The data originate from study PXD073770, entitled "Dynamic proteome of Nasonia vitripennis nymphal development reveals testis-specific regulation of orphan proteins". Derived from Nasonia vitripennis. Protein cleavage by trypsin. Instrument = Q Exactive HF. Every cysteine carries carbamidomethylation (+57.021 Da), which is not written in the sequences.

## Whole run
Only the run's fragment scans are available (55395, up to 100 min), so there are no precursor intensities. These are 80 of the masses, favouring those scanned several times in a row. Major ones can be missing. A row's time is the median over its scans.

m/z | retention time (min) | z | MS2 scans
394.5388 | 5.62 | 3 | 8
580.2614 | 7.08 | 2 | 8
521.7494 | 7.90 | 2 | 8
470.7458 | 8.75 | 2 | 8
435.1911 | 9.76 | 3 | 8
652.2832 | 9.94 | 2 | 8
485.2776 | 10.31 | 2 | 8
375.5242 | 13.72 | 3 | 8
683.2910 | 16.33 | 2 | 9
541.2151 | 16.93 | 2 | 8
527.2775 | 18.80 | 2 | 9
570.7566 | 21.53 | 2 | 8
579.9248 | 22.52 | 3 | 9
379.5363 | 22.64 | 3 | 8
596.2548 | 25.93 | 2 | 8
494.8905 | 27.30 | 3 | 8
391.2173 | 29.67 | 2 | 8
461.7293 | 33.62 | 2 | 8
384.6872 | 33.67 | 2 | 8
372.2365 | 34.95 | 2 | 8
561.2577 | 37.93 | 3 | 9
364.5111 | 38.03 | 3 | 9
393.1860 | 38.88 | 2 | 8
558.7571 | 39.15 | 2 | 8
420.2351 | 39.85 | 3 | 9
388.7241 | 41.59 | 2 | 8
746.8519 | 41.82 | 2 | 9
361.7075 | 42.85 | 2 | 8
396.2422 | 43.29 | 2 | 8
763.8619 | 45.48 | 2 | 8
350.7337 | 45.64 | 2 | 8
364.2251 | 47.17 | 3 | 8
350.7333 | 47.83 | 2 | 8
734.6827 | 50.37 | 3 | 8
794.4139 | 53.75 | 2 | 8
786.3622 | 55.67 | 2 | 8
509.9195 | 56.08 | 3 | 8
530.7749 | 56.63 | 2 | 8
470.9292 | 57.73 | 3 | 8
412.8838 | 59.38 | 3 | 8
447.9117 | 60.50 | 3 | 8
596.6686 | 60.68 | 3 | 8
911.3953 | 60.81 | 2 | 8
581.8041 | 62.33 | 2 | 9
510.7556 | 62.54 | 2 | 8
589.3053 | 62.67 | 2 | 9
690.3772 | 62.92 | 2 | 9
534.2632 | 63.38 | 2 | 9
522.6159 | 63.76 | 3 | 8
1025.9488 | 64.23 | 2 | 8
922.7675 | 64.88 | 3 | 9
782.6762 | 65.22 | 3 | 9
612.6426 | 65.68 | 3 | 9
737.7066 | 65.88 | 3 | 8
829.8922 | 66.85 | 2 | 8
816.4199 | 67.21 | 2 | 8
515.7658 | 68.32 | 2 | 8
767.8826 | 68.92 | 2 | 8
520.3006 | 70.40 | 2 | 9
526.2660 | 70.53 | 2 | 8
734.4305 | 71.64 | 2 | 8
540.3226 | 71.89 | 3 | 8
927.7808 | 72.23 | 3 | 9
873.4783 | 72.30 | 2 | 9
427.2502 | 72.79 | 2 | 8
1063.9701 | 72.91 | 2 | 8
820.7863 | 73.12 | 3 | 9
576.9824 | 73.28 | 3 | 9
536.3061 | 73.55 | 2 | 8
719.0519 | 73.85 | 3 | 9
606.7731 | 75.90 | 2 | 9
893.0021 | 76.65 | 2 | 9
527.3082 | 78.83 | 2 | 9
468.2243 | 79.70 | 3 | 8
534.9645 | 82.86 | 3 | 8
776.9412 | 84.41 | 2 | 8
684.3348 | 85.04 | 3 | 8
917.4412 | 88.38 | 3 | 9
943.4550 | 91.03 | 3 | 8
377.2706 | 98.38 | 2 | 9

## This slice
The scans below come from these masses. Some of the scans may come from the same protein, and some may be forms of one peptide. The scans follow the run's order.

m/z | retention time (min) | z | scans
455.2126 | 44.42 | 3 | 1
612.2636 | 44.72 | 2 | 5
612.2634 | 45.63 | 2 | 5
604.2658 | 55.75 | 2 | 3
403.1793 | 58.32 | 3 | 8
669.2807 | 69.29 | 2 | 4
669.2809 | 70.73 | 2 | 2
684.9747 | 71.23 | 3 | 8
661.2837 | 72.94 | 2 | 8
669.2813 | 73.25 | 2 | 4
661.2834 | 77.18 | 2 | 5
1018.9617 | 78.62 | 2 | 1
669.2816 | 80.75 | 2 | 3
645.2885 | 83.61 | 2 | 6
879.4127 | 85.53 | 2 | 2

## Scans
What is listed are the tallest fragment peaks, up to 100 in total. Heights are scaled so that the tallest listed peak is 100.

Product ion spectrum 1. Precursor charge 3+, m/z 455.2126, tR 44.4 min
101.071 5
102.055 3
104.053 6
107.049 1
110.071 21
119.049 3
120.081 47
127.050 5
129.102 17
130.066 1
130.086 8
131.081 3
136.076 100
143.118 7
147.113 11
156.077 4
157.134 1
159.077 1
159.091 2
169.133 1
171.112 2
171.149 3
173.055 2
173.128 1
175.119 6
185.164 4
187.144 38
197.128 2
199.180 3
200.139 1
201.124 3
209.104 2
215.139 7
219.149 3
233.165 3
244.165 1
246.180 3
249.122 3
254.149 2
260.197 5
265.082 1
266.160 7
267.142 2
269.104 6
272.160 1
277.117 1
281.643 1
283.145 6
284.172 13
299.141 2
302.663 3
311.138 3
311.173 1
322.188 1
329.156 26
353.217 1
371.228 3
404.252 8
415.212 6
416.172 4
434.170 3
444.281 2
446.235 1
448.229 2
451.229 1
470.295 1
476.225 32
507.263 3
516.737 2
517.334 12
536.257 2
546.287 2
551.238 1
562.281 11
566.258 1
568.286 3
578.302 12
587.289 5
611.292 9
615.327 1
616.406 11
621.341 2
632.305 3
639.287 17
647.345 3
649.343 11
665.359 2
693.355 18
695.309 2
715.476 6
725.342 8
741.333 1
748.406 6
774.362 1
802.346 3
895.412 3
Likeliest peptide: RGDFYYFMHK 99%
Fragment assignments: immonium Y (136.076); immonium F (120.081); b4 (476.225); b3 (329.156); immonium H (110.071); b5 (639.287); y1-H2O (129.102); y2 (284.172); y4 (562.281); y1 (147.113); a5 (611.292); y5 (725.342); y1-NH3 (130.086); y2-H2O (266.160); immonium M (104.053); int. MH (269.104); int. FY-CO (283.145); y3 (415.212); int. FMH (416.172); b3-H2O 2+ (156.077); b6 (802.346); int. FY (311.138); int. GD (173.055); a4 (448.229); y2-NH3 (267.142); y4 2+ (281.643)

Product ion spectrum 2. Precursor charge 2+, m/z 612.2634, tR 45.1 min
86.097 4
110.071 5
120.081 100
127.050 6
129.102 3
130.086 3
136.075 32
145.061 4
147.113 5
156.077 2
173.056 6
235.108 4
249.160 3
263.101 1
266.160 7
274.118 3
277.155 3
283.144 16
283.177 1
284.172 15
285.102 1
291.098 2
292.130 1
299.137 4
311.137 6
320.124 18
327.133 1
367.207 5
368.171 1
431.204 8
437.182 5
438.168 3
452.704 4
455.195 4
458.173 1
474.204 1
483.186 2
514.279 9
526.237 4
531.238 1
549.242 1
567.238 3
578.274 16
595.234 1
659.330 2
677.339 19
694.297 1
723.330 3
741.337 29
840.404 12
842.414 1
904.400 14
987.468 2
Likeliest peptide: GDFYYFM(+15.99)HK 99%
Fragment assignments: immonium F (120.081); immonium Y (136.075); y5 (741.337); y5-CH4SO (677.339); b3 (320.124); int. FY-CO (283.144); y4 (578.274); y2 (284.172); y6 (904.400); y6-CH4SO (840.404); y4-CH4SO (514.279); y3 (431.204); y2-H2O (266.160); b2 (173.056); int. FY (311.137); immonium H (110.071); y1 (147.113); y3-CH4SO (367.207); int. YY-CO (299.137); a4 (455.195); y6 2+ (452.704); int. DF-CO (235.108); y7 2+ (526.237); a2 (145.061); y1-H2O (129.102); y1-NH3 (130.086); b4 (483.186); y7-CH4SO (987.468); int. FYY (474.204); int. M(+15.99)H (285.102); int. DF (263.101); int. YFM(+15.99) (458.173); int. YFM(+15.99)H (595.234); a3 (292.130); int. YY (327.133)

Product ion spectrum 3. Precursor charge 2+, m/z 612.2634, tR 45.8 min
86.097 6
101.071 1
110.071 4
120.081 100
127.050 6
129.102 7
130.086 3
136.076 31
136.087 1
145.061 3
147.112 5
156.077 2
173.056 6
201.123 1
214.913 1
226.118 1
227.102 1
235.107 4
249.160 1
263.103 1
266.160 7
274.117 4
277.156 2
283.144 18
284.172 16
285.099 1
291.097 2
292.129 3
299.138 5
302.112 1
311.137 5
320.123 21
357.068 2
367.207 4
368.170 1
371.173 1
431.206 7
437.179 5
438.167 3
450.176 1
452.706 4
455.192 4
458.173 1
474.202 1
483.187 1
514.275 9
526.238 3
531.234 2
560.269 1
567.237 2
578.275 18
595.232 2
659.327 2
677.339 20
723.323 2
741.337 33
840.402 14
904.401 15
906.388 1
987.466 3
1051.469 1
The same precursor as scan 2. Shared peaks include that scan's y1, y2, y3, y4, y5, y6, y6 2+ and y7 2+.
Likeliest peptide: GDFYYFM(+15.99)HK 99%
Fragment assignments: immonium F (120.081); y5 (741.337); immonium Y (136.076); b3 (320.123); y5-CH4SO (677.339); int. FY-CO (283.144); y4 (578.275); y2 (284.172); y6 (904.401); y6-CH4SO (840.402); y4-CH4SO (514.275); y1-H2O (129.102); y2-H2O (266.160); y3 (431.206); b2 (173.056); int. FY (311.137); y1 (147.112); y6 2+ (452.706); immonium H (110.071); int. DF-CO (235.107); a4 (455.192); y3-CH4SO (367.207); y7 2+ (526.238); y7-CH4SO (987.466); a2 (145.061); y1-NH3 (130.086); a3 (292.129); int. YFM(+15.99)H (595.232); y5 2+ (371.173); y7 (1051.469); int. DF (263.103); int. YFM(+15.99) (458.173); b4 (483.187); int. FYY (474.202); int. M(+15.99)H (285.099); b3-H2O (302.112)

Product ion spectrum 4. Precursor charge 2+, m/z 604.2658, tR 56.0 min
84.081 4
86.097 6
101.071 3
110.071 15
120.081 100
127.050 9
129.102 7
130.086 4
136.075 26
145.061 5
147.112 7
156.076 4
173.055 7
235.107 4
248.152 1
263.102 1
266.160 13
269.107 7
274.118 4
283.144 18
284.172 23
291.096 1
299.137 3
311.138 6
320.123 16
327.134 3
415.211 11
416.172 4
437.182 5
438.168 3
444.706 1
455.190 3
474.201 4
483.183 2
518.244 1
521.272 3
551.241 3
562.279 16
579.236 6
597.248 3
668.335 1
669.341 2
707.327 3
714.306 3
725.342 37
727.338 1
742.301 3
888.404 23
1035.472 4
Relative to scan 2, this peptide measures about 16.00 Da lighter. The peaks in common include that scan's b2, b3, b4, y1 and y2. Moved by the same mass, divided by the ion's charge: that scan's y3 to 415.211, y4 to 562.279, y5 to 725.342, y6 to 888.404, y6 2+ to 444.706.
Likeliest peptide: GDFYYFMHK 99%
Fragment assignments: immonium F (120.081); y5 (725.342); immonium Y (136.075); y6 (888.404); y2 (284.172); int. FY-CO (283.144); y4 (562.279); b3 (320.123); immonium H (110.071); y2-H2O (266.160); y3 (415.211); y1-H2O (129.102); y1 (147.112); int. MH (269.107); b2 (173.055); int. FY (311.138); int. YFMH (579.236); a2 (145.061); immonium K-NH3 (84.081); y1-NH3 (130.086); y7 (1035.472); int. FMH (416.172); int. DF-CO (235.107); int. FYY (474.201); int. YY-CO (299.137); a4 (455.190); int. YY (327.134); b4 (483.183); y7 2+ (518.244); y6 2+ (444.706); int. DF (263.102)

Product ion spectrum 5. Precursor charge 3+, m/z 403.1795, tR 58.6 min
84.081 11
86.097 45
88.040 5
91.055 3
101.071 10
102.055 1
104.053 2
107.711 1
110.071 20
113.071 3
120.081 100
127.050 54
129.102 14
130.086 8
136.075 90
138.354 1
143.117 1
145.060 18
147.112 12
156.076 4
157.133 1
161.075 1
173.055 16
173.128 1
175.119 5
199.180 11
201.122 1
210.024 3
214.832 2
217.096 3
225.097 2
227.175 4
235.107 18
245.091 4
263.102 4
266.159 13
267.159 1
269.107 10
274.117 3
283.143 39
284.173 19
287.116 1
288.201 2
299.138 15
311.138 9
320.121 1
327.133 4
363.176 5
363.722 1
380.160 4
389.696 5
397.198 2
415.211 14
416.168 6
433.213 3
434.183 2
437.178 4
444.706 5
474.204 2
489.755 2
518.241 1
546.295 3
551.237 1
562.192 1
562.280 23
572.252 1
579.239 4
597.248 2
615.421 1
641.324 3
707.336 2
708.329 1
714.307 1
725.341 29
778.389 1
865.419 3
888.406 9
Same neutral mass as scan 4, at another charge, but 3 min later. The peaks in common include that scan's y1, y2, y3, y4, y5, y6, y6 2+ and y7 2+.
Likeliest peptide: GDFYYFMHK 99%
Fragment assignments: immonium F (120.081); immonium Y (136.075); int. FY-CO (283.143); y5 (725.341); y4 (562.280); immonium H (110.071); y2 (284.173); a2 (145.060); int. DF-CO (235.107); b2 (173.055); int. YY-CO (299.138); y3 (415.211); y1-H2O (129.102); y2-H2O (266.159); y1 (147.112); immonium K-NH3 (84.081); int. MH (269.107); y6 (888.406); int. FY (311.138); y1-NH3 (130.086); y6 2+ (444.706); y5 2+ (363.176); immonium D (88.040); int. YY (327.133); int. YFMH (579.239); int. DF (263.102); y3-H2O (397.198); immonium M (104.053); int. FYY (474.204); y7 2+ (518.241); b3 (320.121)

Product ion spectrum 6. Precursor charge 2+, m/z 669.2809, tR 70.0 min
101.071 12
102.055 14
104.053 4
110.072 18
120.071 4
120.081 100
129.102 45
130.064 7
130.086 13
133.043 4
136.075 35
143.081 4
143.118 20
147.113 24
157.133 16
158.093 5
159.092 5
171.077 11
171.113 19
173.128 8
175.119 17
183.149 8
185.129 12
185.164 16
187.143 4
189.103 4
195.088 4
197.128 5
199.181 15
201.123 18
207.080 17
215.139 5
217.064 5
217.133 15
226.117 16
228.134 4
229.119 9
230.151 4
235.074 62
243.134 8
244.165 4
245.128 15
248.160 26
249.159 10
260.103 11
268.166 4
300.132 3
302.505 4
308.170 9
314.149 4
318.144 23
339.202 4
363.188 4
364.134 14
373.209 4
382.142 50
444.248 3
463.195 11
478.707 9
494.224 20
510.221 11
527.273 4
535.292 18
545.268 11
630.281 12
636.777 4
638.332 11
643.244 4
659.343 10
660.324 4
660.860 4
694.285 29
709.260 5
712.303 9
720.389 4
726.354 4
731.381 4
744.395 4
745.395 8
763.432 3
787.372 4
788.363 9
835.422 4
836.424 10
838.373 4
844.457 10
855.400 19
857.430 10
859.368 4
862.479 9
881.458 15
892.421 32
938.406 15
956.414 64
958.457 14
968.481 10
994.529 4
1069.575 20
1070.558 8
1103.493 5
Likeliest peptide: M(+15.99)SFPFW(+31.99)MDTK 90%
Fragment assignments: immonium F (120.081); y7 (956.414); b2 (235.074); b3 (382.142); y1-H2O (129.102); y5-H2O (694.285); y2 (248.160); y1 (147.113); b3-CH4SO (318.144); y4 (494.224); a2 (207.080); y7-H2O (938.406); b3-H2O (364.134); y1-NH3 (130.086); int. PFW(+31.99) (463.195); b2-CH4SO (171.077); y5 (712.303); y7 2+ (478.707); int. PFW(+31.99)MD (709.260); immonium W (159.092); y8 (1103.493); b2-H2O (217.064); y6 (859.368); y3 (363.188); y2-H2O (230.151); immonium M (104.053)

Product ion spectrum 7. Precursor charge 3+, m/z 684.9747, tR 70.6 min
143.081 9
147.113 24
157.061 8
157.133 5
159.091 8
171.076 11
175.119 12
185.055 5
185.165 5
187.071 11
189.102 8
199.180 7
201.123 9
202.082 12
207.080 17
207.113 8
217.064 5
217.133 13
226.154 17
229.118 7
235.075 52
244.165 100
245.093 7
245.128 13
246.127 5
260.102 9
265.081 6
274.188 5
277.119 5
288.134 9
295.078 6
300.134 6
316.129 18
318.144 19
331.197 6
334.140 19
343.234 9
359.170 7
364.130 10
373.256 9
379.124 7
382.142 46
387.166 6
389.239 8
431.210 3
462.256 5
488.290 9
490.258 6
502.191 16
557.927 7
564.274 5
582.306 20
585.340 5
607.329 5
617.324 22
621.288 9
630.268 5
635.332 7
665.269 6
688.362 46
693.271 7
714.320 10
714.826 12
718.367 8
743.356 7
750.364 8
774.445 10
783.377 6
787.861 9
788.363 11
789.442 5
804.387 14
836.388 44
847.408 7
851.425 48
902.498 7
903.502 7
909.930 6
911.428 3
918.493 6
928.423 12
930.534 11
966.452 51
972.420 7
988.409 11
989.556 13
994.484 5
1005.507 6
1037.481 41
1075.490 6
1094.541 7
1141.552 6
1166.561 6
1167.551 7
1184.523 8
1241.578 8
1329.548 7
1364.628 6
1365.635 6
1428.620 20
Compared with scan 6, the neutral mass is about 715.36 Da heavier. The peaks in common include scan 6's b2, b3 and y1. Shifted by that mass, divided by the ion's charge: that scan's y7 2+ to 836.388 (y13 2+ here).
Likeliest peptide: M(+15.99)SFPFWM(+15.99)DTKDYEVPK 98%
Fragment assignments: y2 (244.165); b2 (235.075); b3 (382.142); y13 2+ (836.388); y1 (147.113); y5-H2O (617.324); b3-CH4SO (318.144); a2 (207.080); y2-H2O (226.154); y13-CH4SO 2+ (804.387); y11 2+ isotope (714.826); b2-CH4SO (171.076); y12 2+ isotope (788.363); y11 2+ (714.320); b3-H2O (364.130); y10 2+ (621.288); y3 (343.234); y12 2+ (787.861); immonium W (159.091); y6 (750.364); y10 (1241.578); int. PFWM(+15.99)D (693.271); y13 3+ (557.927); y5 (635.332); y9 (1094.541); y8 2+ (490.258); y14 2+ (909.930); b2-H2O (217.064); int. PFW (431.210)
Likely also present: EGFADYAEDVVR/2 at m/z 685.82, with y1 (175.119); b2 (187.071); y2 (274.188); b3 (334.140); y3 (373.256); y6 (688.362); y7 (851.425); y8 (966.452); y9 (1037.481)

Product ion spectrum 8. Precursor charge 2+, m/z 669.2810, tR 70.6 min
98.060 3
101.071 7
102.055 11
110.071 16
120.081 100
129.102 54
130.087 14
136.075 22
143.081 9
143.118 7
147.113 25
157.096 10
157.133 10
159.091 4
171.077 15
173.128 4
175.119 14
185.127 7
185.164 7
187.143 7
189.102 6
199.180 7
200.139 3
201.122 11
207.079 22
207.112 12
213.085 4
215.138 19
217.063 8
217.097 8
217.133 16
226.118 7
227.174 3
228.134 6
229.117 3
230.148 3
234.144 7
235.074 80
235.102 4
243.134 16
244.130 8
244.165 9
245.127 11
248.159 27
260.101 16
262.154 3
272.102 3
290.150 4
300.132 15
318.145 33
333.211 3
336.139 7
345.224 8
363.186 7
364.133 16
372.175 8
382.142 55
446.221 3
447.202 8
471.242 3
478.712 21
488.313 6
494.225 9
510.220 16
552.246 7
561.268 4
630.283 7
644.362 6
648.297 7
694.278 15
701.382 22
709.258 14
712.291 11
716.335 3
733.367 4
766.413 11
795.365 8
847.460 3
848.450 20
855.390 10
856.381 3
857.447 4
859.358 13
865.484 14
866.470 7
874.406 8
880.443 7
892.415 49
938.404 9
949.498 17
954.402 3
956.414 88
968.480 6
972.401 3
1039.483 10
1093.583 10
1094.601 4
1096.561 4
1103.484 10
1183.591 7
The same precursor as scan 6. The peaks in common include that scan's y2, y3, y4, y5, y6, y7, y7 2+ and y8.
Likeliest peptide: M(+15.99)SFPFW(+31.99)MDTK 85%
Fragment assignments: immonium F (120.081); y7 (956.414); b2 (235.074); b3 (382.142); y1-H2O (129.102); b3-CH4SO (318.145); y2 (248.159); y1 (147.113); a2 (207.079); y7 2+ (478.712); int. FP-CO (217.133); b3-H2O (364.133); y5-H2O (694.278); b2-CH4SO (171.077); y1-NH3 (130.087); int. PFW(+31.99)MD (709.258); y6 (859.358); y5 (712.291); int. FP (245.127); y8 (1103.484); y7-H2O (938.404); y4 (494.225); b2-H2O (217.063); y8 2+ (552.246); y3 (363.186); immonium W (159.091); y2-H2O (230.148)

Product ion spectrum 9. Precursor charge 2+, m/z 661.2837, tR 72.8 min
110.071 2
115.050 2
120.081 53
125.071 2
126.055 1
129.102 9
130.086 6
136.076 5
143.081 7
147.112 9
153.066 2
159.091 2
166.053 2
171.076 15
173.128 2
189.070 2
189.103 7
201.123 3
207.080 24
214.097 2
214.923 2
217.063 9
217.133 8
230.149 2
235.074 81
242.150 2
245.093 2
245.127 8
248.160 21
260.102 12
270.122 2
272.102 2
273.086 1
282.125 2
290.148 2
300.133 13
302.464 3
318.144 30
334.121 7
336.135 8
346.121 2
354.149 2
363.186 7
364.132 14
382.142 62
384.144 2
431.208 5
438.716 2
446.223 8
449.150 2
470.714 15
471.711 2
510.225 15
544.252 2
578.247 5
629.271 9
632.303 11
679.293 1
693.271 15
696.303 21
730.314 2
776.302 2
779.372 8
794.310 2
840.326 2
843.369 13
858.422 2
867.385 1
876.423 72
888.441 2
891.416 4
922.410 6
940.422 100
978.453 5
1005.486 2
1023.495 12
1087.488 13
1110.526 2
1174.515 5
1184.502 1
Against scan 6, the neutral mass is about 15.99 Da lighter. Shared peaks include scan 6's b2, b3, y1, y2 and y3. Shifted by that mass, divided by the ion's charge: scan 6's y5 to 696.303, y6 to 843.369, y7 to 940.422, y7 2+ to 470.714, y8 to 1087.488.
Likeliest peptide: M(+15.99)SFPFWM(+15.99)DTK 99%
Fragment assignments: y7 (940.422); b2 (235.074); y7-CH4SO (876.423); b3 (382.142); immonium F (120.081); b3-CH4SO (318.144); a2 (207.080); y2 (248.160); y5 (696.303); int. PFWM(+15.99)D (693.271); y4 (510.225); b2-CH4SO (171.076); y7 2+ (470.714); b3-H2O (364.132); y8 (1087.488); y6 (843.369); y8-CH4SO (1023.495); y5-CH4SO (632.303); y1 (147.112); b2-H2O (217.063); y1-H2O (129.102); int. FP (245.127); y6-CH4SO (779.372); int. FP-CO (217.133); y4-CH4SO (446.223); int. WM(+15.99) (334.121); y3 (363.186); y7-H2O (922.410); y1-NH3 (130.086); int. PFW (431.208); y9 (1174.515); y9-CH4SO (1110.526); y2-H2O (230.149); a3 (354.149); immonium W (159.091); int. WM(+15.99)D (449.150); y8 2+ (544.252); y7-CH4SO 2+ (438.716)

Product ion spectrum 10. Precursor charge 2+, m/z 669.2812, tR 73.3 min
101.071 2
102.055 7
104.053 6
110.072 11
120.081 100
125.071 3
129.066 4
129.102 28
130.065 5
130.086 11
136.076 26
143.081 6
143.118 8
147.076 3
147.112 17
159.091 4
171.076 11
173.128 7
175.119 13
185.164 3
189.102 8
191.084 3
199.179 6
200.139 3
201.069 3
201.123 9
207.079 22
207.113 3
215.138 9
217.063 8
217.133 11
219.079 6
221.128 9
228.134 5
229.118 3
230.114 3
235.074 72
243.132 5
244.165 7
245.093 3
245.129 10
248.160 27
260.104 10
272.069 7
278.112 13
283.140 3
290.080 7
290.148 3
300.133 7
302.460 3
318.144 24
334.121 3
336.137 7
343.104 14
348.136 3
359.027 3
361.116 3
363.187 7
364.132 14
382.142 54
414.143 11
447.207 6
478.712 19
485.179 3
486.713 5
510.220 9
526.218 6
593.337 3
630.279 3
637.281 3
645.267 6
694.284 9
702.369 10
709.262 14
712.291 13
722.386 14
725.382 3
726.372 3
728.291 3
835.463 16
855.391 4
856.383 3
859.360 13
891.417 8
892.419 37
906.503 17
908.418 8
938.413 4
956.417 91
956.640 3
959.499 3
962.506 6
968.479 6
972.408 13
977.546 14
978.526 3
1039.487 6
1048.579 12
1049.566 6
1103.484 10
Same precursor as scan 8, but 3 min later. A modification may sit on another residue here, which would move the fragments between the two sites. Shared peaks include scan 8's y1, y2, y3, y5, y6, y7, y7 2+ and y8.
Likeliest peptide: M(+15.99)SFPFWM(+31.99)DTK 85%
Fragment assignments: immonium F (120.081); y7 (956.417); b2 (235.074); b3 (382.142); y1-H2O (129.102); y2 (248.160); b3-CH4SO (318.144); a2 (207.079); y7 2+ (478.712); y1 (147.112); b3-H2O (364.132); int. PFWM(+31.99)D (709.262); y5 (712.291); y6 (859.360); y1-NH3 (130.086); int. FP-CO (217.133); b2-CH4SO (171.076); int. FP (245.129); y8 (1103.484); y5-H2O (694.284); b2-H2O (217.063); y3 (363.187); immonium M (104.053); y4 (526.218); y7-H2O (938.413); immonium W (159.091); y5-NH3 2+ (348.136); parent-CH4SO 2+ (637.281)

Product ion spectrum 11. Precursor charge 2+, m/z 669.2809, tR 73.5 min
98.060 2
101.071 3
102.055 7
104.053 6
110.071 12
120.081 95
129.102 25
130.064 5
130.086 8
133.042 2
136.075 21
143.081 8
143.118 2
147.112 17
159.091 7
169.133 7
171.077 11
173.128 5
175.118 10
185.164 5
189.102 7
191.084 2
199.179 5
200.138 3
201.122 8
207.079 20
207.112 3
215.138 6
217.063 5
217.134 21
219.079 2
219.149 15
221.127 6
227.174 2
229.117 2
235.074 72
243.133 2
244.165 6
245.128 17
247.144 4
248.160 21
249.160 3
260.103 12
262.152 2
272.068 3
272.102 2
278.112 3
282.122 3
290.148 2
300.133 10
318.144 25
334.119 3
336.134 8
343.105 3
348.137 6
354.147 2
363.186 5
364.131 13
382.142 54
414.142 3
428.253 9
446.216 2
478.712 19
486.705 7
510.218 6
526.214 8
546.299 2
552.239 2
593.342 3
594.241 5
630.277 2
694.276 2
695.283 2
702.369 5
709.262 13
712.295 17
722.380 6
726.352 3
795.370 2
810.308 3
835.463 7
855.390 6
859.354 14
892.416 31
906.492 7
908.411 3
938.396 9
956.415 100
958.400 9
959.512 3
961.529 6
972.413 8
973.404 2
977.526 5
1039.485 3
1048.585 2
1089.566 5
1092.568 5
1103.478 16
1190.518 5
Same precursor as scan 6, but 4 min later. A modification may sit on another residue here, which would move the fragments between the two sites. Shared peaks include that scan's y1, y2, y3, y5, y6, y7, y7 2+ and y8.
Likeliest peptide: M(+15.99)SFPFWM(+31.99)DTK 85%
Fragment assignments: y7 (956.415); immonium F (120.081); b2 (235.074); b3 (382.142); b3-CH4SO (318.144); y1-H2O (129.102); y2 (248.160); int. FP-CO (217.134); a2 (207.079); y7 2+ (478.712); int. FP (245.128); y5 (712.295); y1 (147.112); y8 (1103.478); y6 (859.354); b3-H2O (364.131); int. PFWM(+31.99)D (709.262); b2-CH4SO (171.077); y7-H2O (938.396); y4 (526.214); y1-NH3 (130.086); immonium W (159.091); immonium M (104.053); y5-NH3 2+ (348.137); b2-H2O (217.063); y3 (363.186); y9 (1190.518); int. PFWM(+31.99)DT (810.308); a3 (354.147); y8 2+ (552.239)

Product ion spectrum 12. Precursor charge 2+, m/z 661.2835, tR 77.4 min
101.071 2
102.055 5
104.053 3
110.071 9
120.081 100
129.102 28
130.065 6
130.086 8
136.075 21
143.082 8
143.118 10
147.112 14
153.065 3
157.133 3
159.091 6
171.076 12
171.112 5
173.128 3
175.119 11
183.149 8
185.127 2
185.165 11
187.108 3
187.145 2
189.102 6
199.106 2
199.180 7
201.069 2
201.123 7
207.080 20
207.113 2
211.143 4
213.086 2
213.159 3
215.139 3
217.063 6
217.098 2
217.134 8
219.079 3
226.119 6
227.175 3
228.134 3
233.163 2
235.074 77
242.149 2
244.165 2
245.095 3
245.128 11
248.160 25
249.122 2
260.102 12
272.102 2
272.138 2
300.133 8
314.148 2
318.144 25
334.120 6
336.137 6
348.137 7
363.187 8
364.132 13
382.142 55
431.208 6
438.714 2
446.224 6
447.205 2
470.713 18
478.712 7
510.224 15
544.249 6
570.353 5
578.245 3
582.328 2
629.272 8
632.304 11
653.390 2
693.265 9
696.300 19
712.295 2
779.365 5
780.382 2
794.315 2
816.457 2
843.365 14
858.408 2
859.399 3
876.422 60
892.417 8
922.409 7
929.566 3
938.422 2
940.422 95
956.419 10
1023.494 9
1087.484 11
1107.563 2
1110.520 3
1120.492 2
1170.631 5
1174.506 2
Same precursor as scan 9, but 5 min later. Recurring here: scan 9's y3, y4, y5, y6, y7, y7 2+, y8 and y8 2+.
Likeliest peptide: M(+15.99)SFPFWM(+15.99)DTK 99%
Fragment assignments: immonium F (120.081); y7 (940.422); b2 (235.074); y7-CH4SO (876.422); b3 (382.142); y1-H2O (129.102); y2 (248.160); b3-CH4SO (318.144); a2 (207.080); y5 (696.300); y7 2+ (470.713); y4 (510.224); y1 (147.112); y6 (843.365); b3-H2O (364.132); b2-CH4SO (171.076); int. FP (245.128); y8 (1087.484); y5-CH4SO (632.304); int. PFWM(+15.99)D (693.265); y8-CH4SO (1023.494); int. FP-CO (217.134); y3 (363.187); y1-NH3 (130.086); y7-H2O (922.409); immonium W (159.091); y4-CH4SO (446.224); int. WM(+15.99) (334.120); b2-H2O (217.063); y8 2+ (544.249); int. PFW (431.208); y6-CH4SO (779.365); y9-CH4SO (1110.520); immonium M (104.053); int. PFWM(+15.99) (578.245); int. PFWM(+15.99)DT (794.315); y7-CH4SO 2+ (438.714)

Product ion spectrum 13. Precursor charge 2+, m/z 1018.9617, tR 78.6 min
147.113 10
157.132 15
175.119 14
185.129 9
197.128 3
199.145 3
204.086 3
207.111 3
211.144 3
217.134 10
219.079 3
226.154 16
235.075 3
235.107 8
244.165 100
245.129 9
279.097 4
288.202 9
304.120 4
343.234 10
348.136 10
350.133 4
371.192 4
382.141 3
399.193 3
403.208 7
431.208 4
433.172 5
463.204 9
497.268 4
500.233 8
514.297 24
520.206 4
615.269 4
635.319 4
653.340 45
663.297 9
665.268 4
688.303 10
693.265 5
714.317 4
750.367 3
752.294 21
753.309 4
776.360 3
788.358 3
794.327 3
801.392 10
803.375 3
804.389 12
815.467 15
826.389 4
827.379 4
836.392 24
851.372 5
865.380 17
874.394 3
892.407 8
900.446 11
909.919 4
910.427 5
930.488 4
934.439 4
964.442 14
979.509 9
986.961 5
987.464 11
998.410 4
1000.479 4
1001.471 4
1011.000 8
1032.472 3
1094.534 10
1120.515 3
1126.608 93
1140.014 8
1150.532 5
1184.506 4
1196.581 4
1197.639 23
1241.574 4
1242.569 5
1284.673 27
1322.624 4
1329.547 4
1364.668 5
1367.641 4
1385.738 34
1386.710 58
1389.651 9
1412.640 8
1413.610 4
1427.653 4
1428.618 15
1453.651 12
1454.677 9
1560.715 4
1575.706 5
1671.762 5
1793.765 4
Compared with scan 7, the neutral mass is about 15.99 Da lighter. Shared peaks include that scan's y1, y2, y3, y6, y9, y10, y13 2+ and y14 2+. Moved by the same mass: that scan's b2 to 219.079.
Likeliest peptide: MSFPFWM(+15.99)DTKDYEVPK 99%
Fragment assignments: y2 (244.165); y13 2+ (836.392); y2-H2O (226.154); y13-CH4SO 2+ (804.389); parent-CH4SO 2+ isotope (987.464); y1 (147.113); b3-H2O (348.136); y9 (1094.534); y3 (343.234); y8 (979.509); b4 (463.204); int. PFWM(+15.99)D (693.265); y13 (1671.762); y10 isotope (1242.569); parent-CH4SO 2+ (986.961); y14 2+ isotope (910.427); y10 (1241.574); y11 (1427.653); b14 (1793.765); y13-H2O 2+ (827.379); int. PFW (431.208); y14 2+ (909.919); b2 (219.079); y6 (750.367)

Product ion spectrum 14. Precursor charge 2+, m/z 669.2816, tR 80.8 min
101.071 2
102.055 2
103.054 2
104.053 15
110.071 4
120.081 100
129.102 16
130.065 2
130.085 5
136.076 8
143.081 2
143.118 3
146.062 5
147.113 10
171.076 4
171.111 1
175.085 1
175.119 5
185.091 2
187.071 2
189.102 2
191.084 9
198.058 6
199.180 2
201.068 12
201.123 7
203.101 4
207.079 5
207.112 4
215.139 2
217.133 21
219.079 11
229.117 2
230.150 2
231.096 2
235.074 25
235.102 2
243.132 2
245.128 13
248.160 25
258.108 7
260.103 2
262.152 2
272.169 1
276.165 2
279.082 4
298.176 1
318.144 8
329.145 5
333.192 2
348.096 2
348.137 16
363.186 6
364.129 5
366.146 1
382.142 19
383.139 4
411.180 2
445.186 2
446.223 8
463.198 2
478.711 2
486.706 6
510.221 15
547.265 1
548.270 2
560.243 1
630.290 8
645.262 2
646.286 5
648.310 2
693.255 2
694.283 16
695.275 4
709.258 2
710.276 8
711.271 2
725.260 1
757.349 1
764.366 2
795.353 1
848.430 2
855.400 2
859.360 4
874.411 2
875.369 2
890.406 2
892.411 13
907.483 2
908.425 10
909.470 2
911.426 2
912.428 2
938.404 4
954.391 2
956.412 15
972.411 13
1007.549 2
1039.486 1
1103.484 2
The same precursor as scan 10, but 7 min later. A modification may sit on another residue here, which would move the fragments between the two sites. Shared peaks include that scan's y1, y2 and y3.
Likeliest peptide: MSFPFW(+31.99)M(+15.99)DTK 90%
Fragment assignments: immonium F (120.081); y2 (248.160); int. FP-CO (217.133); b3-H2O (348.137); y1-H2O (129.102); immonium M (104.053); y4 (510.221); y7 (972.411); int. FP (245.128); b2-H2O (201.068); b2 (219.079); y1 (147.113); a2 (191.084); y5-H2O (710.276); y4-CH4SO (446.223); y3 (363.186); y7 2+ (486.706); y1-NH3 (130.085); y7-H2O (954.391); y2-H2O (230.150); b4 (463.198); y5-NH3 (711.271); b4-H2O (445.186); int. PFW(+31.99)M(+15.99)D (725.260); y8 2+ (560.243); b3 (366.146)

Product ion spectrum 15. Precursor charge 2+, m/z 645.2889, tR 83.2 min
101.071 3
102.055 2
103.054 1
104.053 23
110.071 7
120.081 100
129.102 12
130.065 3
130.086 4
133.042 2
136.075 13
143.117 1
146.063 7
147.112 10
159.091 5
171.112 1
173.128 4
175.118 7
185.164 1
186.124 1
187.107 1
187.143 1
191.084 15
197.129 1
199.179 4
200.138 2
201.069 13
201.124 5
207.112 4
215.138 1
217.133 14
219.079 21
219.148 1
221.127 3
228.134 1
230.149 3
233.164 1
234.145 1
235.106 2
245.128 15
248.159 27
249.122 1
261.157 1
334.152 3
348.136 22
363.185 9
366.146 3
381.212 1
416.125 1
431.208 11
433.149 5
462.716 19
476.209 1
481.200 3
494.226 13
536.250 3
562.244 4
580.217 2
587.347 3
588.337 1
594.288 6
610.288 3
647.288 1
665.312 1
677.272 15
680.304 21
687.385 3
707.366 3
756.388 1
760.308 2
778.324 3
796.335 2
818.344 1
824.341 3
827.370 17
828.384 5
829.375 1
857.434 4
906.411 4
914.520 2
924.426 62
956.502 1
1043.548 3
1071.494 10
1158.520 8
Compared with scan 12, this peptide measures about 31.99 Da lighter. The peaks in common include scan 12's y1, y2 and y3.
Likeliest peptide: MSFPFWMDTK 99%
Fragment assignments: immonium F (120.081); y7 (924.426); y2 (248.159); immonium M (104.053); b3-H2O (348.136); b2 (219.079); y5 (680.304); y7 2+ (462.716); y6 (827.370); int. PFWMD (677.272); int. FP (245.128); a2 (191.084); int. FP-CO (217.133); b2-H2O (201.069); y4 (494.226); y1-H2O (129.102); int. PFW (431.208); y8 (1071.494); y1 (147.112); y3 (363.185); y9 (1158.520); int. WMD (433.149); immonium W (159.091); int. SF-CO (207.112); y7-H2O (906.411); y1-NH3 (130.086); int. PFWM (562.244); y2-H2O (230.149); int. PFWMDT (778.324); int. FW (334.152); b3 (366.146); y8 2+ (536.250); int. SF (235.106); int. FWMD (580.217)

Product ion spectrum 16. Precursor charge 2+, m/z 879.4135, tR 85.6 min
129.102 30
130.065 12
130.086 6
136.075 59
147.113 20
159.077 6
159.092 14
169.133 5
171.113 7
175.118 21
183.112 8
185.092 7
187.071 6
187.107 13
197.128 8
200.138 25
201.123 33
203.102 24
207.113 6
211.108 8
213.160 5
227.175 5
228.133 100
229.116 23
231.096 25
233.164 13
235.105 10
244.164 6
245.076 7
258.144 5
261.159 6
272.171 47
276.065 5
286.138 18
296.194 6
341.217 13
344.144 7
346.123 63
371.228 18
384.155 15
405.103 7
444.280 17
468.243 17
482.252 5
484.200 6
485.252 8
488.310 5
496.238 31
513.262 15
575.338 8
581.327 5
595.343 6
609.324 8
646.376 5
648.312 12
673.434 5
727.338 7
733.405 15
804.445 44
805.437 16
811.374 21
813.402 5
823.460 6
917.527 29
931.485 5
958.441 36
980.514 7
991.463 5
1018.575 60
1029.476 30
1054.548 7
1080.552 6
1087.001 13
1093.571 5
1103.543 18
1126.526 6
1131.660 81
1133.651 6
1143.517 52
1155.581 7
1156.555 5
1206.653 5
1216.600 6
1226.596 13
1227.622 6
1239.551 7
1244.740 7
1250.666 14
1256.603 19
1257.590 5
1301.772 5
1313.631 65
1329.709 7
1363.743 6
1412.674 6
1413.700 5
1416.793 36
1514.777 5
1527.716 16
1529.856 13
Likeliest peptide: TEDVGLNAFYYYFR 99%
Fragment assignments: y10 (1313.631); b3 (346.123); immonium Y (136.075); y8 (1143.517); y6 (958.441); y7 (1029.476); b2 (231.096); a2 (203.102); y5 (811.374); y1 (175.118); y9 (1256.603); y12 (1527.716); y4 (648.312); y3 (485.252); int. EDV (344.144); y11 (1412.674); b5-H2O (484.200)

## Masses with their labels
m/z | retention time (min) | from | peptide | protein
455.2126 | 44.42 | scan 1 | RGDFYYFMHK | Uncharacterized protein (A0A7M7IX93)
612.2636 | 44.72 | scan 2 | GDFYYFM(+15.99)HK | Uncharacterized protein (A0A7M7IX93)
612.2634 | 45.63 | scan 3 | GDFYYFM(+15.99)HK | Uncharacterized protein (A0A7M7IX93)
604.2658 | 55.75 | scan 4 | GDFYYFMHK | Uncharacterized protein (A0A7M7IX93)
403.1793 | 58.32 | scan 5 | GDFYYFMHK | Uncharacterized protein (A0A7M7IX93)
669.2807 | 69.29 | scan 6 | M(+15.99)SFPFW(+31.99)MDTK | Uncharacterized protein (A0A7M7IX93)
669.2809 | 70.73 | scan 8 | M(+15.99)SFPFW(+31.99)MDTK | Uncharacterized protein (A0A7M7IX93)
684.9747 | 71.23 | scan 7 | M(+15.99)SFPFWM(+15.99)DTKDYEVPK | Uncharacterized protein (A0A7M7IX93)
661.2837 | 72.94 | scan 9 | M(+15.99)SFPFWM(+15.99)DTK | Uncharacterized protein (A0A7M7IX93)
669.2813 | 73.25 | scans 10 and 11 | M(+15.99)SFPFWM(+31.99)DTK | Uncharacterized protein (A0A7M7IX93)
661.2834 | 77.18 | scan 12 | M(+15.99)SFPFWM(+15.99)DTK | Uncharacterized protein (A0A7M7IX93)
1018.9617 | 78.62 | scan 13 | MSFPFWM(+15.99)DTKDYEVPK | Uncharacterized protein (A0A7M7IX93)
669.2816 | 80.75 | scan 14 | MSFPFW(+31.99)M(+15.99)DTK | Uncharacterized protein (A0A7M7IX93)
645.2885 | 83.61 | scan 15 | MSFPFWMDTK | Uncharacterized protein (A0A7M7IX93)
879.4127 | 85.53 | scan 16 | TEDVGLNAFYYYFR | Uncharacterized protein (A0A7M7IX93)

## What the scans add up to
- Scans 1, 2, 3, 4, 5, 6, 7, 8, 9, 10, 11, 12, 13, 14, 15 and 16: 5 peptides of Uncharacterized protein (A0A7M7IX93). These scans cover residues 235-264 and 267-276 of its 698 residues.